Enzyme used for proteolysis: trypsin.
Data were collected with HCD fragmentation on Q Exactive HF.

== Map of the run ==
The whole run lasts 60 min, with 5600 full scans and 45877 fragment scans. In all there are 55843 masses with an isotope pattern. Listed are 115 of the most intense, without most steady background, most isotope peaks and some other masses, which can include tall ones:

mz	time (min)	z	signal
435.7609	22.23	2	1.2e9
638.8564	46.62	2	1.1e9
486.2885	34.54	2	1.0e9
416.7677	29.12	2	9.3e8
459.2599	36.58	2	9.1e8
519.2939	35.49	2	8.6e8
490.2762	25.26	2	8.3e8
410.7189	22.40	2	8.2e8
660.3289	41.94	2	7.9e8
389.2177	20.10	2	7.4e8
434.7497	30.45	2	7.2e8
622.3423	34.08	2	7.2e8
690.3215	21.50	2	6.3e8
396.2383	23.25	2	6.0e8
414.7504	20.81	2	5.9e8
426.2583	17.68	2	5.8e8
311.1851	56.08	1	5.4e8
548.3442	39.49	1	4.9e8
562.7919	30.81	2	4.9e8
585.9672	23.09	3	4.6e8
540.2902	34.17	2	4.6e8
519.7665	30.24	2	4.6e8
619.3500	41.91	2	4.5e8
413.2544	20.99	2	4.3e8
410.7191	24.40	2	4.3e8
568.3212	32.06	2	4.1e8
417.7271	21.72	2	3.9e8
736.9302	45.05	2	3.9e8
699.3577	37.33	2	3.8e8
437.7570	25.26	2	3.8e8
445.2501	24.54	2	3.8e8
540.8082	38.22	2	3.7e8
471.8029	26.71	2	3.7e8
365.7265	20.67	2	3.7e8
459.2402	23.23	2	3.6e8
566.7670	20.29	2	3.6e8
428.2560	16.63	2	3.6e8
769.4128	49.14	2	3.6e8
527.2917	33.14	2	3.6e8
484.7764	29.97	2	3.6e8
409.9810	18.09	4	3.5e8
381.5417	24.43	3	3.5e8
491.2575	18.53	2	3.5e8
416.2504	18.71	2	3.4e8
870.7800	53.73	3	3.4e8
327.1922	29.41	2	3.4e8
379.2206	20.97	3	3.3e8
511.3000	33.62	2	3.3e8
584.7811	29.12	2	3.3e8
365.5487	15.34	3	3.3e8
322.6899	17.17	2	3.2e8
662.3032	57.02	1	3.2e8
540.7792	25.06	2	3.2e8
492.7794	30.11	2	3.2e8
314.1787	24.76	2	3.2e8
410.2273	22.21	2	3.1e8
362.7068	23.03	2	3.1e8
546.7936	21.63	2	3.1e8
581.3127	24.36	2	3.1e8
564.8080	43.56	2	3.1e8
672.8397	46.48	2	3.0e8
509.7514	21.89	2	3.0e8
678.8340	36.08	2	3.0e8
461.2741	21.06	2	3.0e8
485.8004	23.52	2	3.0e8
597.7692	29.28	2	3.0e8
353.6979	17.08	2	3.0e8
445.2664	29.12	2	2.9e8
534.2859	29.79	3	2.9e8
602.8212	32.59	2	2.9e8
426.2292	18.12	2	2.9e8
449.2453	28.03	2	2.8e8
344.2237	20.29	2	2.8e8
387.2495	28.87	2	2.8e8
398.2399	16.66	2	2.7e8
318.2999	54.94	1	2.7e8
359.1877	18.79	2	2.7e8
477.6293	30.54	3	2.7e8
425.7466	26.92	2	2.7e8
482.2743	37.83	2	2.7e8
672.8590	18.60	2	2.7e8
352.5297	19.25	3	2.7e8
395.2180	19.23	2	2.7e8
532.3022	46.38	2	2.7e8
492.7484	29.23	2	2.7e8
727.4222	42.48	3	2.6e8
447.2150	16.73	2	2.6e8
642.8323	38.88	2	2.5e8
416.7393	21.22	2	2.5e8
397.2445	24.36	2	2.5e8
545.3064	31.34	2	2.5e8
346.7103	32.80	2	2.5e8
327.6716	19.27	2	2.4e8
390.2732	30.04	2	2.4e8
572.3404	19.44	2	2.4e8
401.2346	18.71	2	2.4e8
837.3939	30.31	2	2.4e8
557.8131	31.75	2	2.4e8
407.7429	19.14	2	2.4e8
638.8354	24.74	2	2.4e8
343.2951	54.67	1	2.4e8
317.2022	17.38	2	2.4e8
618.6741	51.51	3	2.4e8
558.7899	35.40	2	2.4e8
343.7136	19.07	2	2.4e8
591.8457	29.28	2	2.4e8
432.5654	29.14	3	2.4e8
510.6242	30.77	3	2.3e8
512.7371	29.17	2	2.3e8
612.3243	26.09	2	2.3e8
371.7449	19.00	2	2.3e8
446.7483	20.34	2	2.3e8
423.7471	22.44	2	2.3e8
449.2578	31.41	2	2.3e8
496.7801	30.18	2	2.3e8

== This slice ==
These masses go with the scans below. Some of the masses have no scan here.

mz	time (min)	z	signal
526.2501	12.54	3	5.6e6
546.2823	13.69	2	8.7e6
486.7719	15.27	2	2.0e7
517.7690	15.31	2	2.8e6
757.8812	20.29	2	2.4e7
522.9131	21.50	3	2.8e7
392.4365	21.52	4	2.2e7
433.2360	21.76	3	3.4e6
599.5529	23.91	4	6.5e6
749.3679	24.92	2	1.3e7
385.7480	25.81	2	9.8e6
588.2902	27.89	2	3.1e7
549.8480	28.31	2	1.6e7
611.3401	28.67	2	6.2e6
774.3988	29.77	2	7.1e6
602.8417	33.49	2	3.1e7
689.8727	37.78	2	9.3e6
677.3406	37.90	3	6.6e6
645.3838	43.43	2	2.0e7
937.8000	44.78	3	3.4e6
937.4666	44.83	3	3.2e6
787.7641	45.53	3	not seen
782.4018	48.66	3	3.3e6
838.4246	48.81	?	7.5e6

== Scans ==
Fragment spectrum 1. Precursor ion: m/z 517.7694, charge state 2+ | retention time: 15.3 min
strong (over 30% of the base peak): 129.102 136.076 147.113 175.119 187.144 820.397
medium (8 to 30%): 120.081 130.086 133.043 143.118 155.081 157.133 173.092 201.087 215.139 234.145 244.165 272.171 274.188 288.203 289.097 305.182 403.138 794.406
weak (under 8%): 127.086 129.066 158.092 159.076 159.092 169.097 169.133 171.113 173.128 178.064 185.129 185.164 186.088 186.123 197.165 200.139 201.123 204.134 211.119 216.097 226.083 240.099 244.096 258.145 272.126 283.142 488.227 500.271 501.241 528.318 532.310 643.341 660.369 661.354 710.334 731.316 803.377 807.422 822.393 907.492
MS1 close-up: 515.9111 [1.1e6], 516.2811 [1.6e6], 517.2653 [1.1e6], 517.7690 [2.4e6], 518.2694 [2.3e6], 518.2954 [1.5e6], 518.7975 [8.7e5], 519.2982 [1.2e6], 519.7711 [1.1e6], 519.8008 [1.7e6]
Sequences that fit:
  TLC[+57.0215]QNIASK (very high)
Annotation:
147.113: y1
234.145: y2
305.182: y3
532.310: y5
660.369: y6
820.397: y7
215.139: b2
129.102: y1-H2O
130.086: y1-NH3
201.123: y4-NH3 2+
258.145: y5-NH3 2+
643.341: y6-NH3
803.377: y7-NH3
187.144: a2
403.138: int. C[+57.0215]QN
133.043: immonium C(cam)

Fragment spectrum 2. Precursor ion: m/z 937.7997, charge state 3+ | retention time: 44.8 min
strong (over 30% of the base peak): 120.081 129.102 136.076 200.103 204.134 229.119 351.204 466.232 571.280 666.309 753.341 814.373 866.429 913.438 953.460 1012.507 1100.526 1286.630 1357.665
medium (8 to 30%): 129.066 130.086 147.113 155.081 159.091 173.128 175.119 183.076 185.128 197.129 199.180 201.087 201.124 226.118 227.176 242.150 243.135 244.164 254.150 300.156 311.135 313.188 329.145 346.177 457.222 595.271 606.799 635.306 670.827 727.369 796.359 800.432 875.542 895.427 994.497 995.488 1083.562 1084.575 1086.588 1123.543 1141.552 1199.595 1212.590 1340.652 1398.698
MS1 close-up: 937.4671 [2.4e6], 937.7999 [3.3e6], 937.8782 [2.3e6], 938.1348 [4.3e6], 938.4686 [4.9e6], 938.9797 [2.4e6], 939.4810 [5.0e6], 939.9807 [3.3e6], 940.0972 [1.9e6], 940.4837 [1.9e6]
Sequences that fit:
  EANKQNEVVEAQLASVFSLSAEDFGK picked at isotope +1 (very high)
Annotation:
147.113: y1
204.134: y2
351.204: y3
466.232: y4
595.271: y5
666.309: y6
753.341: y7
866.429: y8
953.460: y9
1100.526: y10
1199.595: y11
1286.630: y12
1357.665: y13
201.087: b2
571.280: b5
814.373: b7
913.438: b8
457.222: b8 2+
1012.507: b9
1141.552: b10
1212.590: b11
606.799: b11 2+
1340.652: b12
670.827: b12 2+
727.369: b13 2+
129.102: y1-H2O
130.086: y1-NH3
635.306: y12-NH3 2+
183.076: b2-H2O
796.359: b7-H2O
895.427: b8-H2O
994.497: b9-H2O
995.488: b9-NH3
1123.543: b10-H2O
173.128: int. SL-CO
185.128: int. LA
200.103: int. AQ
201.124: int. SL
229.119: int. EV
242.150: int. QL
300.156: int. VEA
311.135: int. EAQ-H2O
313.188: int. AQL
329.145: int. EAQ
120.081: immonium F

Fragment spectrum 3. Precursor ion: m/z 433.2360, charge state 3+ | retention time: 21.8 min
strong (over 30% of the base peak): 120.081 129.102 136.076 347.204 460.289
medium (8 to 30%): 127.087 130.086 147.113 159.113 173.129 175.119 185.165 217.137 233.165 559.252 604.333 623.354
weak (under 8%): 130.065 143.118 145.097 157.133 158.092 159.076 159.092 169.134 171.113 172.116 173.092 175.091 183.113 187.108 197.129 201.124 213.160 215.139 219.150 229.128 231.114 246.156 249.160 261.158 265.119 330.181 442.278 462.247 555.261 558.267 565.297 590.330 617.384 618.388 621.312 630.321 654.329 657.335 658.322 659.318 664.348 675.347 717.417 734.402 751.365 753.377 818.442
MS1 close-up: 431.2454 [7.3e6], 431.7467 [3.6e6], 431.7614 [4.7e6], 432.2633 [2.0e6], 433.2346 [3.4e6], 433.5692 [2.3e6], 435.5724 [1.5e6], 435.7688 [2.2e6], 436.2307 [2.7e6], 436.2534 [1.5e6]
Sequences that fit:
  QFKGDVYLTAR (very high)
Annotation:
175.119: y1
246.156: y2
347.204: y3
460.289: y4
623.354: y5
675.347: b6
158.092: y1-NH3
229.128: y2-NH3
330.181: y3-NH3
442.278: y4-H2O
558.267: b5-H2O
559.252: b5-NH3
657.335: b6-H2O
658.322: b6-NH3
145.097: int. TA-CO
173.092: int. TA
197.129: int. LT-H2O
215.139: int. LT
120.081: immonium F
136.076: immonium Y

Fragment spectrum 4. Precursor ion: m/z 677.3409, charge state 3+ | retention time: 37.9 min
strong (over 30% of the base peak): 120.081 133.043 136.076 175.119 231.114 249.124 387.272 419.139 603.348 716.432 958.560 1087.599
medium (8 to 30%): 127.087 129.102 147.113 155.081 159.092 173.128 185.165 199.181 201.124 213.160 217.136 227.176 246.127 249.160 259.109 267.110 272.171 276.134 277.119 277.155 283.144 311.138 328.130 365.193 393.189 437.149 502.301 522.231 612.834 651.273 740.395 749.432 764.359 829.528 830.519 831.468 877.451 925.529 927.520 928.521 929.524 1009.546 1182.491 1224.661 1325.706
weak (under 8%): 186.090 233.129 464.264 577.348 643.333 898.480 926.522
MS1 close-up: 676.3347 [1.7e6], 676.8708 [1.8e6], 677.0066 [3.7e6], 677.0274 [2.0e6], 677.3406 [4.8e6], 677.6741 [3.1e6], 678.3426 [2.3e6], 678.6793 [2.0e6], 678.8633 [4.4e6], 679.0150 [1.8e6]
Sequences that fit:
  EFC[+57.0215]LGPTHEEIITDLVR picked at isotope +1 (very high)
Annotation:
175.119: y1
387.272: y3
502.301: y4
603.348: y5
716.432: y6
958.560: y8
1087.599: y9
1224.661: y10
612.834: y10 2+
1325.706: y11
740.395: y13 2+
277.119: b2
437.149: b3
764.359: b13 2+
259.109: b2-H2O
419.139: b3-H2O
1182.491: b10-H2O
249.124: a2
127.087: int. GP-CO
155.081: int. GP
185.165: int. LV-CO
199.181: int. II-CO
213.160: int. LV
227.176: int. II
267.110: int. HE
393.189: int. GPTH
120.081: immonium F
133.043: immonium C(cam)

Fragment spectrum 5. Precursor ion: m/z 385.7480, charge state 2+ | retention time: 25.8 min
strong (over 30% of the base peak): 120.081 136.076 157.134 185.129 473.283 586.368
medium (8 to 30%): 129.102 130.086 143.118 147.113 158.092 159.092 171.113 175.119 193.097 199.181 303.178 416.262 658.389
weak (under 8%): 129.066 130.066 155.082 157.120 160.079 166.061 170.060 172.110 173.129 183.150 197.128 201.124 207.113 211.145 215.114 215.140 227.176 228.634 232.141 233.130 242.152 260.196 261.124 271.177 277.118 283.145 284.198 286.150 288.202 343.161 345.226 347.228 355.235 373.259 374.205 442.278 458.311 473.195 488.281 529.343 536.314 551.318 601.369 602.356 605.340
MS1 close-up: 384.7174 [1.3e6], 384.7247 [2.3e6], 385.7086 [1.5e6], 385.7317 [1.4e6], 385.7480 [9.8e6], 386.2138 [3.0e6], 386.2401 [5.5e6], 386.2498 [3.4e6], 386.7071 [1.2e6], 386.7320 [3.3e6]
Sequences that fit:
  ALLGIAGR (high)
Annotation:
175.119: y1
232.141: y2
303.178: y3
416.262: y4
473.283: y5
586.368: y6
185.129: b2
355.235: b4
158.092: y1-NH3
215.114: y2-NH3
286.150: y3-NH3
228.634: y5-NH3 2+
157.134: a2
129.066: int. AG
143.118: int. LG-CO
171.113: int. LG
199.181: int. LL-CO
227.176: int. LL
242.152: int. GIA
284.198: int. LLG

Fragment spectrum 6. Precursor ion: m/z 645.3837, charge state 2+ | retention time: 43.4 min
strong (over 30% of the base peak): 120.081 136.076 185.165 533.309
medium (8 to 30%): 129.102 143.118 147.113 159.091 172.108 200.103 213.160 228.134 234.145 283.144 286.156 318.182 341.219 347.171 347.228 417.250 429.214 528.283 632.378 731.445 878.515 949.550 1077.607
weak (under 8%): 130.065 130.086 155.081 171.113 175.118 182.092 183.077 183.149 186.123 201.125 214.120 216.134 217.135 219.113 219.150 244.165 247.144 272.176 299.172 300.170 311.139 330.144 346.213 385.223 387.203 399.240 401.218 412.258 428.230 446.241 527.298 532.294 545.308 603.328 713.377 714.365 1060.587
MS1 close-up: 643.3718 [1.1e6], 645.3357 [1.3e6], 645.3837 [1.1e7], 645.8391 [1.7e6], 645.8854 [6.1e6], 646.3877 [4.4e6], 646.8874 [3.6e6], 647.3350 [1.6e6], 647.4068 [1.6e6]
Sequences that fit:
  IVQAFVVWLSK (very high)
Annotation:
147.113: y1
234.145: y2
347.228: y3
533.309: y4
632.378: y5
731.445: y6
878.515: y7
949.550: y8
1077.607: y9
213.160: b2
341.219: b3
412.258: b4
129.102: y1-H2O
130.086: y1-NH3
216.134: y2-H2O
1060.587: y9-NH3
185.165: a2
172.108: int. QA-CO
200.103: int. QA
201.125: int. LS
219.113: int. AF
219.150: int. FV-CO
228.134: int. VQ
247.144: int. FV
272.176: int. WL-CO
286.156: int. VW
299.172: int. VQA
300.170: int. WL
318.182: int. AFV
346.213: int. FVV
347.171: int. QAF
385.223: int. VVW
387.203: int. WLS
399.240: int. VWL
417.250: int. AFVV
446.241: int. VQAF
532.294: int. FVVW
120.081: immonium F
159.091: immonium W

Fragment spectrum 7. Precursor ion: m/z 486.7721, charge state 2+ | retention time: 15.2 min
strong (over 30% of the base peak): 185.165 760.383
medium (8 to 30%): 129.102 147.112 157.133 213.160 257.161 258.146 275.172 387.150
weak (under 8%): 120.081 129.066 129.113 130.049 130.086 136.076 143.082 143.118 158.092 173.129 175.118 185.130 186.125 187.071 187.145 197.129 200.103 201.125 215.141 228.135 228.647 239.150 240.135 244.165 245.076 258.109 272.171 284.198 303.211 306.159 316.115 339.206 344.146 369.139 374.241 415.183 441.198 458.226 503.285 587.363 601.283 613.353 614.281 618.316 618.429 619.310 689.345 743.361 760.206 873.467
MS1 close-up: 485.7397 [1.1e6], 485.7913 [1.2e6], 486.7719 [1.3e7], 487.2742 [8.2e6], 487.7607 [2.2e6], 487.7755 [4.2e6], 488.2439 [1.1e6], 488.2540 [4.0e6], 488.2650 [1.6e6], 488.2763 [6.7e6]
Sequences that fit:
  VLAADEVQK (very high)
Annotation:
147.112: y1
275.172: y2
374.241: y3
503.285: y4
618.316: y5
689.345: y6
760.383: y7
873.467: y8
213.160: b2
284.198: b3
129.102: y1-H2O
130.086: y1-NH3
257.161: y2-H2O
258.146: y2-NH3
601.283: y5-NH3
743.361: y7-NH3
185.165: a2
143.082: int. AA
157.133: int. LA-CO
185.130: int. LA
187.071: int. AD
228.135: int. VQ
245.076: int. DE
258.109: int. AAD
316.115: int. ADE
344.146: int. DEV
387.150: int. AADE
415.183: int. ADEV

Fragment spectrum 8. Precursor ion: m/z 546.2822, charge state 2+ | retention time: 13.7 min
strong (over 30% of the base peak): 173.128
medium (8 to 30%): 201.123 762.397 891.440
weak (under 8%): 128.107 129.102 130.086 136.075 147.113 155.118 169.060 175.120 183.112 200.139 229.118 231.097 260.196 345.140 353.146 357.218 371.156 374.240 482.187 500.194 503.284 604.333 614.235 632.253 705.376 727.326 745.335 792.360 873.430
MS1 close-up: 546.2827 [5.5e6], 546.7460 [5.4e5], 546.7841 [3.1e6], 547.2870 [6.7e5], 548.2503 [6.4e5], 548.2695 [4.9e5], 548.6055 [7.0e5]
Sequences that fit:
  TVEGTTENIK (very high)
Annotation:
147.113: y1
260.196: y2
374.240: y3
503.284: y4
604.333: y5
705.376: y6
762.397: y7
891.440: y8
201.123: b2
129.102: y1-H2O
130.086: y1-NH3
873.430: y8-H2O
183.112: b2-H2O
173.128: a2
229.118: int. VE
231.097: int. TE
345.140: int. TEN

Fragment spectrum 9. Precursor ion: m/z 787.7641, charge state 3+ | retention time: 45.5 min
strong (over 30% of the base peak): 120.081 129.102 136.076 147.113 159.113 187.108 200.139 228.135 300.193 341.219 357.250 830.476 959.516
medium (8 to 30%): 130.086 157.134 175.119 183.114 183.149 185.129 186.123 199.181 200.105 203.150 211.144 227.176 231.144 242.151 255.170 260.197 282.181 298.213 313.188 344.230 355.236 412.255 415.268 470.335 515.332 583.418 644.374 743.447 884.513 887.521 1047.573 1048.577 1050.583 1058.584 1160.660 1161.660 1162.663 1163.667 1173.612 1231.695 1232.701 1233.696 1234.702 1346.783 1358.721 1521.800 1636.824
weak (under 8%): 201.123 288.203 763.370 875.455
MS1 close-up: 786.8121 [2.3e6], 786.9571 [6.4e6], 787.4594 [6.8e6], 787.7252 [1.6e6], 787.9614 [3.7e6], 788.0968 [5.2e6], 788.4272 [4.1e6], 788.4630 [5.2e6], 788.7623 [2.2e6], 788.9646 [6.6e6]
Sequences that fit:
  SVLIQALDYGKDVESVENLIR (very high)
Annotation:
175.119: y1
288.203: y2
515.332: y4
644.374: y5
743.447: y6
830.476: y7
959.516: y8
1058.584: y9
1173.612: y10
1358.721: y12
1521.800: y13
1636.824: y14
875.455: y15 2+
187.108: b2
300.193: b3
282.181: b3-H2O
159.113: a2
313.188: int. IQA
341.219: int. NLI
355.236: int. LIQ
136.076: immonium Y

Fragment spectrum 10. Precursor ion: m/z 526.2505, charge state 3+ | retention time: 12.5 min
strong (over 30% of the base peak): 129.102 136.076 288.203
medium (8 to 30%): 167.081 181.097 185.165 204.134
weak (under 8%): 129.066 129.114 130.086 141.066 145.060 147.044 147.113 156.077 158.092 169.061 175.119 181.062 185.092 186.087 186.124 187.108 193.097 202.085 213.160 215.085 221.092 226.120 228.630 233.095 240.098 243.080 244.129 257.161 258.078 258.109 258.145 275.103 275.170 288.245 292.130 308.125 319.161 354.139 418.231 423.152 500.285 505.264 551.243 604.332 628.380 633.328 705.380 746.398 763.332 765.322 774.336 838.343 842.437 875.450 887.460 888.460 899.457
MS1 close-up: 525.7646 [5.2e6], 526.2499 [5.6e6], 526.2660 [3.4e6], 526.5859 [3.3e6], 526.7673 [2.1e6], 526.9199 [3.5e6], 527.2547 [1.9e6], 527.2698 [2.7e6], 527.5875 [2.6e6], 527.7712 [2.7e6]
Sequences that fit:
  YQGGSNAGHTVSVDGK (very high)
Annotation:
147.113: y1
204.134: y2
319.161: y3
418.231: y4
505.264: y5
604.332: y6
705.380: y7
842.437: y8
899.457: y9
292.130: b2
129.102: y1-H2O
130.086: y1-NH3
186.124: y2-H2O
187.108: y2-NH3
244.129: y5-H2O 2+
275.103: b2-NH3
129.066: int. AG
145.060: int. GS
158.092: int. QG-CO
186.087: int. QG
136.076: immonium Y

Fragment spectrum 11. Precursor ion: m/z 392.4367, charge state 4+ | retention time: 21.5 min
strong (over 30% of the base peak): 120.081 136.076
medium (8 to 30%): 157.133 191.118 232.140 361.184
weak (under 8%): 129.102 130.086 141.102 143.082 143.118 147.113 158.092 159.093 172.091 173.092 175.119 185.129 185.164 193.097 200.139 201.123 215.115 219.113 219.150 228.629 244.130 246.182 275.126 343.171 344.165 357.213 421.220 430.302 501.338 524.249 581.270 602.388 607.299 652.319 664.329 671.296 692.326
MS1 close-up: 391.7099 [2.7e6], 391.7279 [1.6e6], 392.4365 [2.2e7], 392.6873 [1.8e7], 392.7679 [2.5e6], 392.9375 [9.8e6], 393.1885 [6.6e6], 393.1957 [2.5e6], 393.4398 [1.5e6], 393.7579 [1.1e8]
Sequences that fit:
  FAAQHHFFGYEGR (very high)
Annotation:
175.119: y1
232.140: y2
361.184: y3
524.249: y4
581.270: y5
219.113: b2
692.326: b6
158.092: y1-NH3
215.115: y2-NH3
343.171: y3-H2O
172.091: y3-H2O 2+
191.118: a2
664.329: a6
143.082: int. AA
275.126: int. HH
120.081: immonium F
136.076: immonium Y

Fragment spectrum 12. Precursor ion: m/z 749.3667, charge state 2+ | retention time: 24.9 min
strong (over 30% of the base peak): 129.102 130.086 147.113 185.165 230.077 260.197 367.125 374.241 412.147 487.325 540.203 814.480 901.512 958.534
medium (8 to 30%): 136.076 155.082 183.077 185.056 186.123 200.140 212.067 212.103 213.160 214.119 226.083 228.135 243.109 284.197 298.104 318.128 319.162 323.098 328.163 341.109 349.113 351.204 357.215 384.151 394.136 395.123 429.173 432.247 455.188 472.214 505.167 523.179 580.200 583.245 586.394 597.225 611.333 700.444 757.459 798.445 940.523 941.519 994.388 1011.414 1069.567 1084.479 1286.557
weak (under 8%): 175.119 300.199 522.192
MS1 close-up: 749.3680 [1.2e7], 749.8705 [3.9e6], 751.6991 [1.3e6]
Sequences that fit:
  [-17.0265]-QADNQGSGGNVINLK (very high)
Annotation:
147.113: y1
260.197: y2
374.241: y3
487.325: y4
586.394: y5
757.459: y7
814.480: y8
901.512: y9
958.534: y10
183.077: b2
298.104: b3
412.147: b4
540.203: b5
597.225: b6
1011.414: b11
129.102: y1-H2O
130.086: y1-NH3
357.215: y3-NH3
940.523: y10-H2O
1069.567: y11-NH3
394.136: b4-H2O
395.123: b4-NH3
522.192: b5-H2O
523.179: b5-NH3
580.200: b6-NH3
994.388: b11-NH3
155.082: a2
384.151: a4
185.165: int. VI-CO
186.123: int. NV-CO
200.140: int. IN-CO
213.160: int. VI
214.119: int. NV
228.135: int. IN
230.077: int. DN
243.109: int. NQ
328.163: int. GGNV
429.173: int. ADNQ
941.519: y10-H2O isotope

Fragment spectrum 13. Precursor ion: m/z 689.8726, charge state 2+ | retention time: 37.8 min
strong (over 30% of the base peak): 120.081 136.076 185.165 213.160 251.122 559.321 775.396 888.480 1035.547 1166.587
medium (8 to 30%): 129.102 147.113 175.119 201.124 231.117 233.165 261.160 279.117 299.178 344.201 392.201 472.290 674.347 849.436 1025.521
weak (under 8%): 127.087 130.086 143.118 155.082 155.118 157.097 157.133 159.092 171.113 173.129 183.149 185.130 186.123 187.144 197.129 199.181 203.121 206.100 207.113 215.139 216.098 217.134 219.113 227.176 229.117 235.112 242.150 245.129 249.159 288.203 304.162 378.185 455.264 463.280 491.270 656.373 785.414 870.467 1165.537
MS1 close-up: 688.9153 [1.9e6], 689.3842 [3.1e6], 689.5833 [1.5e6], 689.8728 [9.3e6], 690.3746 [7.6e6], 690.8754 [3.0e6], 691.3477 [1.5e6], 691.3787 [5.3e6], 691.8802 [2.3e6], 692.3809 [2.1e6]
Sequences that fit:
  LVMFLTDSPSIR (very high)
Annotation:
175.119: y1
288.203: y2
472.290: y4
559.321: y5
674.347: y6
775.396: y7
888.480: y8
1035.547: y9
1166.587: y10
213.160: b2
344.201: b3
491.270: b4
455.264: y4-NH3
870.467: y8-H2O
185.165: a2
173.129: int. SI-CO
187.144: int. LT-CO
197.129: int. LT-H2O
201.124: int. SI
203.121: int. VM-CO
215.139: int. LT
231.117: int. VM
233.165: int. FL-CO
251.122: int. MF-CO
261.160: int. FL
279.117: int. MF
378.185: int. VMF
392.201: int. MFL
120.081: immonium F

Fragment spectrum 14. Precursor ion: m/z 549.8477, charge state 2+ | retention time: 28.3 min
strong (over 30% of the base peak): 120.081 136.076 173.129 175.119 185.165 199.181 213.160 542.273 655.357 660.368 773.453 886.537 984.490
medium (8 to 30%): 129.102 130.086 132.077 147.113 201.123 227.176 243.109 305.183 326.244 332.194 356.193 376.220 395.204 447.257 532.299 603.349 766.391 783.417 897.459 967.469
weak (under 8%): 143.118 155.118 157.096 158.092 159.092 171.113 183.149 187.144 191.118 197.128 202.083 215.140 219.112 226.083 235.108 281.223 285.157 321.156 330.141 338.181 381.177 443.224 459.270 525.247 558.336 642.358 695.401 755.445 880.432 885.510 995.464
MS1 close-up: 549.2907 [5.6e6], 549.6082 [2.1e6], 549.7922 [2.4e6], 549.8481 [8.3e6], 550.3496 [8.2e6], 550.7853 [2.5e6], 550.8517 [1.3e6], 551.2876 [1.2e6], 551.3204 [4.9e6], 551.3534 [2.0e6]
Sequences that fit:
  VLIIGGVAAGTK (very high)
Annotation:
147.113: y1
305.183: y3
376.220: y4
447.257: y5
603.349: y7
660.368: y8
773.453: y9
886.537: y10
213.160: b2
326.244: b3
129.102: y1-H2O
130.086: y1-NH3
642.358: y8-H2O
755.445: y9-H2O
185.165: a2
143.118: int. IG-CO
157.096: int. GV
171.113: int. IG
199.181: int. LI-CO
227.176: int. LI
285.157: int. GGVA

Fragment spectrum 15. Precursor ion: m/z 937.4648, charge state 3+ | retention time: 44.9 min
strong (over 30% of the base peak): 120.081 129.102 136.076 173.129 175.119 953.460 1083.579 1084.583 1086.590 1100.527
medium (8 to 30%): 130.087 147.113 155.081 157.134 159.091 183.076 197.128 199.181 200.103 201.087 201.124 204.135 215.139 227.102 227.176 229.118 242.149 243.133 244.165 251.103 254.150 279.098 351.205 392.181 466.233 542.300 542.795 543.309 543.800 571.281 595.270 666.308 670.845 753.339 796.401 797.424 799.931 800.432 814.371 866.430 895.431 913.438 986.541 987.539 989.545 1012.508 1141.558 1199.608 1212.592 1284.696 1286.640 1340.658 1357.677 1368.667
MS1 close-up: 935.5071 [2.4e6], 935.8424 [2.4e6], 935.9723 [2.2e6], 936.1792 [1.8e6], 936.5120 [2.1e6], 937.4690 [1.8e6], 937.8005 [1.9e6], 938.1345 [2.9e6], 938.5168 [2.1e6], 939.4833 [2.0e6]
Sequences that fit:
  EANKQNEVVEAQLASVFSLSAEDFGK (very high)
Annotation:
147.113: y1
204.135: y2
351.205: y3
466.233: y4
595.270: y5
666.308: y6
753.339: y7
866.430: y8
953.460: y9
1100.527: y10
1199.608: y11
1286.640: y12
1357.677: y13
201.087: b2
571.281: b5
814.371: b7
913.438: b8
1012.508: b9
1141.558: b10
1212.592: b11
1340.658: b12
129.102: y1-H2O
130.087: y1-NH3
183.076: b2-H2O
895.431: b8-H2O
120.081: immonium F

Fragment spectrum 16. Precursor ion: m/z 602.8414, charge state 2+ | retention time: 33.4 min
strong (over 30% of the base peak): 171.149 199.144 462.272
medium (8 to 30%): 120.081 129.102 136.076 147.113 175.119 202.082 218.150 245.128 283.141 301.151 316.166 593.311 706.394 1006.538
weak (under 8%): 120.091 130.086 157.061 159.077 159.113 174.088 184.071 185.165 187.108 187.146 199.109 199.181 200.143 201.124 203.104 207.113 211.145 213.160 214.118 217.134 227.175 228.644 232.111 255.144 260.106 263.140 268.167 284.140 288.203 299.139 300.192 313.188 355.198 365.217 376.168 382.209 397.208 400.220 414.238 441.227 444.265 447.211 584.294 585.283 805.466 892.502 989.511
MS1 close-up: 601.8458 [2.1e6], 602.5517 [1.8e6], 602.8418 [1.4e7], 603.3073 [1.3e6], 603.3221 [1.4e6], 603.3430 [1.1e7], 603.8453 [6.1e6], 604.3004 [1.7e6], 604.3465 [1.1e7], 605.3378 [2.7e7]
Sequences that fit:
  VVNSVIMPFAK (very high)
Annotation:
147.113: y1
218.150: y2
365.217: y3
462.272: y4
593.311: y5
706.394: y6
805.466: y7
892.502: y8
1006.538: y9
199.144: b2
313.188: b3
400.220: b4
129.102: y1-H2O
130.086: y1-NH3
201.124: y2-NH3
989.511: y9-NH3
382.209: b4-H2O
171.149: a2
159.113: int. SV-CO
174.088: int. NS-CO
184.071: int. NS-H2O
185.165: int. VI-CO
187.108: int. SV
202.082: int. NS
213.160: int. VI
214.118: int. VN
217.134: int. PF-CO
245.128: int. PF
283.141: int. VNS-H2O
300.192: int. SVI
301.151: int. VNS
316.166: int. PFA
376.168: int. MPF
414.238: int. NSVI
120.081: immonium F

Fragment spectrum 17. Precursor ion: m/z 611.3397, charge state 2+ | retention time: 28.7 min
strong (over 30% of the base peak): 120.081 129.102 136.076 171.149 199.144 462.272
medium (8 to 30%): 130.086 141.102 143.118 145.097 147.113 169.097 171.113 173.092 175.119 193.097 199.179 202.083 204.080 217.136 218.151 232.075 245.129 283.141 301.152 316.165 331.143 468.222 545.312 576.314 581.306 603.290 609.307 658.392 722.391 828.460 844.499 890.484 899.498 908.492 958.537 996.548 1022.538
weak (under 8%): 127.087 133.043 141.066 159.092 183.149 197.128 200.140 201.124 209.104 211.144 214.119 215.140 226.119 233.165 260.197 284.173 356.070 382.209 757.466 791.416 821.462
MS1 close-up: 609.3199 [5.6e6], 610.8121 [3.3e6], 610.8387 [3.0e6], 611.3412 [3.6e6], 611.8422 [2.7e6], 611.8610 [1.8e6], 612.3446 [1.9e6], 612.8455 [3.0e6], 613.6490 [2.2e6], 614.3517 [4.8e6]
Sequences that fit:
  VVNSVIM[+15.9949]PFAK picked at isotope +1 (very high)
Annotation:
147.113: y1
218.151: y2
462.272: y4
609.307: y5
722.391: y6
821.462: y7
908.492: y8
1022.538: y9
199.144: b2
129.102: y1-H2O
130.086: y1-NH3
200.140: y2-H2O
201.124: y2-NH3
545.312: y5-CH4SO
658.392: y6-CH4SO
757.466: y7-CH4SO
844.499: y8-CH4SO
890.484: y8-H2O
958.537: y9-CH4SO
382.209: b4-H2O
171.149: a2
202.083: int. NS
214.119: int. VN
217.136: int. PF-CO
245.129: int. PF
283.141: int. VNS-H2O
301.152: int. VNS
316.165: int. PFA
120.081: immonium F

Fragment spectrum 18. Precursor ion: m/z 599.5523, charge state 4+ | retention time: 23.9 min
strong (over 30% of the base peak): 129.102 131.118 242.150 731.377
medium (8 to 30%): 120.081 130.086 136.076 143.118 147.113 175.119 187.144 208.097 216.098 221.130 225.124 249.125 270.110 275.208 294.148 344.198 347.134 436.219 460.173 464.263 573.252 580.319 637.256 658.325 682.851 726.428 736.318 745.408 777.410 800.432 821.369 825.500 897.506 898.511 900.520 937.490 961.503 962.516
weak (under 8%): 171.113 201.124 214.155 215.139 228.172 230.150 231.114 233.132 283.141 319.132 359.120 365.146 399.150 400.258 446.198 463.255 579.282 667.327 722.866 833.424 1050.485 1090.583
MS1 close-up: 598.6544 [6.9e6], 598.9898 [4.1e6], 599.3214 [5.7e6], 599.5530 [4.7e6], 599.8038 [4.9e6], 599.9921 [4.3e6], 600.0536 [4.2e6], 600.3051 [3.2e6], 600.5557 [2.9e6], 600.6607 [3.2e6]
Sequences that fit:
  FTLTNEDIPGDETHVSINHKK (high)
Annotation:
147.113: y1
275.208: y2
726.428: y6
825.500: y7
682.851: y12 2+
731.377: y13 2+
249.125: b2
463.255: b4
821.369: b7
129.102: y1-H2O
130.086: y1-NH3
722.866: y13-NH3 2+
231.114: b2-H2O
344.198: b3-H2O
221.130: a2
270.110: int. PGD
359.120: int. NED
399.150: int. PGDE
637.256: int. PGDETH
120.081: immonium F

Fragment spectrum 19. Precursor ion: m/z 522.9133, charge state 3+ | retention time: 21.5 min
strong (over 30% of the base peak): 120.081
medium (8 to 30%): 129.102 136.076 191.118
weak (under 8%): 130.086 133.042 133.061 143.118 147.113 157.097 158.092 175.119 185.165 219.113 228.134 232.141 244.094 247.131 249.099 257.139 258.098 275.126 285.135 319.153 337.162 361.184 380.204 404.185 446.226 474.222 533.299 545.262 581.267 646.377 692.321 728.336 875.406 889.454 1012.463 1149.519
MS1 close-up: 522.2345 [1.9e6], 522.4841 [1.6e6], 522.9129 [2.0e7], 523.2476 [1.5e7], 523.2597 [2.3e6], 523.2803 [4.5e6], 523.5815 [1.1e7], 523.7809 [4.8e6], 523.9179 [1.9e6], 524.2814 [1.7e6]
The same neutral mass as scan 11, in a different charge state and at about the same time. The peaks in common include that scan's b2, b6, y1, y2, y3 and y5.
Sequences that fit:
  FAAQHHFFGYEGR (very high)
Annotation:
175.119: y1
232.141: y2
361.184: y3
581.267: y5
728.336: y6
875.406: y7
1012.463: y8
1149.519: y9
219.113: b2
692.321: b6
158.092: y1-NH3
191.118: a2
247.131: int. HH-CO
257.139: int. HF-CO
275.126: int. HH
285.135: int. HF
337.162: int. AQH
474.222: int. AQHH
120.081: immonium F
136.076: immonium Y

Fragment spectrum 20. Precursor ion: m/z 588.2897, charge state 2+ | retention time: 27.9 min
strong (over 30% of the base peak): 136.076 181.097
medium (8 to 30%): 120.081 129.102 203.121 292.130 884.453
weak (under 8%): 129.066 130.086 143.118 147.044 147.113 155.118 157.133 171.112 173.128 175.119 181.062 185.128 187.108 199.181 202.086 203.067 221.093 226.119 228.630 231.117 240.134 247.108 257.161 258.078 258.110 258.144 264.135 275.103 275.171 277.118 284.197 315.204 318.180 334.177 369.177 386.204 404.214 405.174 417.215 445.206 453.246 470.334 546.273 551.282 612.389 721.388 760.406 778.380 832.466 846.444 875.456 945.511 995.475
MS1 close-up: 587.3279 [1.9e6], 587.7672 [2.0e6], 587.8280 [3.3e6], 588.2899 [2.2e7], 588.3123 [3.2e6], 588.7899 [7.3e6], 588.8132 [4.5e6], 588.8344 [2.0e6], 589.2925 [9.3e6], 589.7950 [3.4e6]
Sequences that fit:
  YQYGLFEQK (very high)
Annotation:
147.113: y1
275.171: y2
404.214: y3
551.282: y4
721.388: y6
884.453: y7
292.130: b2
129.102: y1-H2O
130.086: y1-NH3
257.161: y2-H2O
258.144: y2-NH3
386.204: y3-H2O
995.475: y8-NH3
275.103: b2-NH3
264.135: a2
143.118: int. GL-CO
171.112: int. GL
221.093: int. YG
258.110: int. EQ
277.118: int. FE
318.180: int. GLF
334.177: int. YGL
120.081: immonium F
136.076: immonium Y

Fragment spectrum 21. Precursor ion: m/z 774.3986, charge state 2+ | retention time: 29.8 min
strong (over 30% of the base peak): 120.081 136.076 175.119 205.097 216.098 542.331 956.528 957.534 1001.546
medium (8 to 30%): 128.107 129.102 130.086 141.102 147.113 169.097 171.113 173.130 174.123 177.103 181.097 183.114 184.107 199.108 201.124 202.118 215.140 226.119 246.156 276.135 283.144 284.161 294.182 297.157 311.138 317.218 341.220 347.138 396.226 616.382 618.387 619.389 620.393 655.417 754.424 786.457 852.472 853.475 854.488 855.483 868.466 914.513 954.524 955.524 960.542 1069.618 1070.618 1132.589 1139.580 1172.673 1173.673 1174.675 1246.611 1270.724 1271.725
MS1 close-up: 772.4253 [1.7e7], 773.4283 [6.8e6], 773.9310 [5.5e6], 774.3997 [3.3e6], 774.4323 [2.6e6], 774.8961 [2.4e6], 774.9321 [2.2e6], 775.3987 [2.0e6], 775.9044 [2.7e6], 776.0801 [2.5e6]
Sequences that fit:
  VTTNMSQMLPQAVK (very high)
Annotation:
147.113: y1
317.218: y3
542.331: y5
655.417: y6
786.457: y7
914.513: y8
1001.546: y9
1132.589: y10
201.124: b2
129.102: y1-H2O
130.086: y1-NH3
183.114: b2-H2O
284.161: b3-H2O
173.130: a2
297.157: int. PQA
347.138: int. TNM
396.226: int. PQAV

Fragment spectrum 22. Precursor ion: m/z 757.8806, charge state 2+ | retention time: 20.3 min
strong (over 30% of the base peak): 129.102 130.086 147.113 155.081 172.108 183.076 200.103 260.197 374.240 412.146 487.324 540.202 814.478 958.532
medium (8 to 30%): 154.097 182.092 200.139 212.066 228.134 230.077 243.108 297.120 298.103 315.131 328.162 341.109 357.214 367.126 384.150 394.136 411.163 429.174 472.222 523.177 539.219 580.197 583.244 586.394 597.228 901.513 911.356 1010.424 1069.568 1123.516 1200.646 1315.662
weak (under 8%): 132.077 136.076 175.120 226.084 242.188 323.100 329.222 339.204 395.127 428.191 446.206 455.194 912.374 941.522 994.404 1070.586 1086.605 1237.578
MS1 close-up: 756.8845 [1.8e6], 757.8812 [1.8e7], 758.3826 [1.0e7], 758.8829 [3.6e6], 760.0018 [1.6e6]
Compared with scan 12, the neutral mass is about 17.03 Da heavier. Recurring here: scan 12's y1, y2, y3, y4, y5, y8, y9 and y10. Shifted by that mass: that scan's b2 to 200.103, b3 to 315.131, b4 to 429.174.
Sequences that fit:
  QADNQGSGGNVINLK (very high)
Annotation:
147.113: y1
260.197: y2
374.240: y3
487.324: y4
586.394: y5
814.478: y8
901.513: y9
958.532: y10
1200.646: y12
1315.662: y13
200.103: b2
315.131: b3
429.174: b4
129.102: y1-H2O
130.086: y1-NH3
242.188: y2-H2O
357.214: y3-NH3
1069.568: y11-NH3
182.092: b2-H2O
183.076: b2-NH3
297.120: b3-H2O
298.103: b3-NH3
411.163: b4-H2O
412.146: b4-NH3
539.219: b5-H2O
540.202: b5-NH3
597.228: b6-NH3
911.356: b10-H2O
1010.424: b11-H2O
1123.516: b12-H2O
172.108: a2
200.139: int. IN-CO
228.134: int. IN
230.077: int. DN
243.108: int. NQ
328.162: int. GGNV

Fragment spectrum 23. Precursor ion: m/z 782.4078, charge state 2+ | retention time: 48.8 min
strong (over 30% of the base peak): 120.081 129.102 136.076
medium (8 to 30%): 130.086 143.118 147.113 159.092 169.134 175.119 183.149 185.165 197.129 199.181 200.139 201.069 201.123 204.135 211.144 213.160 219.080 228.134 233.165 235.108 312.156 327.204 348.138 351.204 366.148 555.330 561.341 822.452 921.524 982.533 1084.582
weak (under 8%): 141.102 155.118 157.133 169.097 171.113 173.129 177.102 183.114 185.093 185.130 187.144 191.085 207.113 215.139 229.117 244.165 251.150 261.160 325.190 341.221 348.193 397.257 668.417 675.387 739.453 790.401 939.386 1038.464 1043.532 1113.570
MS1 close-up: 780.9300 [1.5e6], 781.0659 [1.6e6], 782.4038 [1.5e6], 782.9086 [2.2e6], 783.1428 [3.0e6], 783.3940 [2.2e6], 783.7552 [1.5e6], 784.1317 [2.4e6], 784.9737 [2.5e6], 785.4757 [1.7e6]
Sequences that fit:
  MSFLYVFNPIFGK picked at isotope +1 (very high)
Annotation:
147.113: y1
204.135: y2
351.204: y3
561.341: y5
675.387: y6
822.452: y7
921.524: y8
1084.582: y9
219.080: b2
366.148: b3
129.102: y1-H2O
130.086: y1-NH3
201.069: b2-H2O
348.138: b3-H2O
191.085: a2
183.149: int. PI-CO
207.113: int. SF-CO
211.144: int. PI
233.165: int. FL-CO
235.108: int. SF
261.160: int. FL
325.190: int. NPI
348.193: int. SFL
120.081: immonium F
136.076: immonium Y

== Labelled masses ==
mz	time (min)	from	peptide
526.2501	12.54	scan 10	YQGGSNAGHTVSVDGK
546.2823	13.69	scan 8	TVEGTTENIK
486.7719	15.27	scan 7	VLAADEVQK
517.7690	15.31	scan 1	TLC[+57.0215]QNIASK
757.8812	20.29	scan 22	QADNQGSGGNVINLK
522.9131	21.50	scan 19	FAAQHHFFGYEGR
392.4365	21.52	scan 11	FAAQHHFFGYEGR
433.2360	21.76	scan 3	QFKGDVYLTAR
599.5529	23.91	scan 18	FTLTNEDIPGDETHVSINHKK
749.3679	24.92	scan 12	[-17.0265]-QADNQGSGGNVINLK
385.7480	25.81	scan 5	ALLGIAGR
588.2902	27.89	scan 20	YQYGLFEQK
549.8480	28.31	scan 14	VLIIGGVAAGTK
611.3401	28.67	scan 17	VVNSVIM[+15.9949]PFAK picked at isotope +1
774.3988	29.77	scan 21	VTTNMSQMLPQAVK
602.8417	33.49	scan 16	VVNSVIMPFAK
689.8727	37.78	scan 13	LVMFLTDSPSIR
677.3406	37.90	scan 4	EFC[+57.0215]LGPTHEEIITDLVR picked at isotope +1
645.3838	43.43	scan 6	IVQAFVVWLSK
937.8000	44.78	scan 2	EANKQNEVVEAQLASVFSLSAEDFGK picked at isotope +1
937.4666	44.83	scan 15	EANKQNEVVEAQLASVFSLSAEDFGK
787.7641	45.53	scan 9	SVLIQALDYGKDVESVENLIR
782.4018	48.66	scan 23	MSFLYVFNPIFGK picked at isotope +1
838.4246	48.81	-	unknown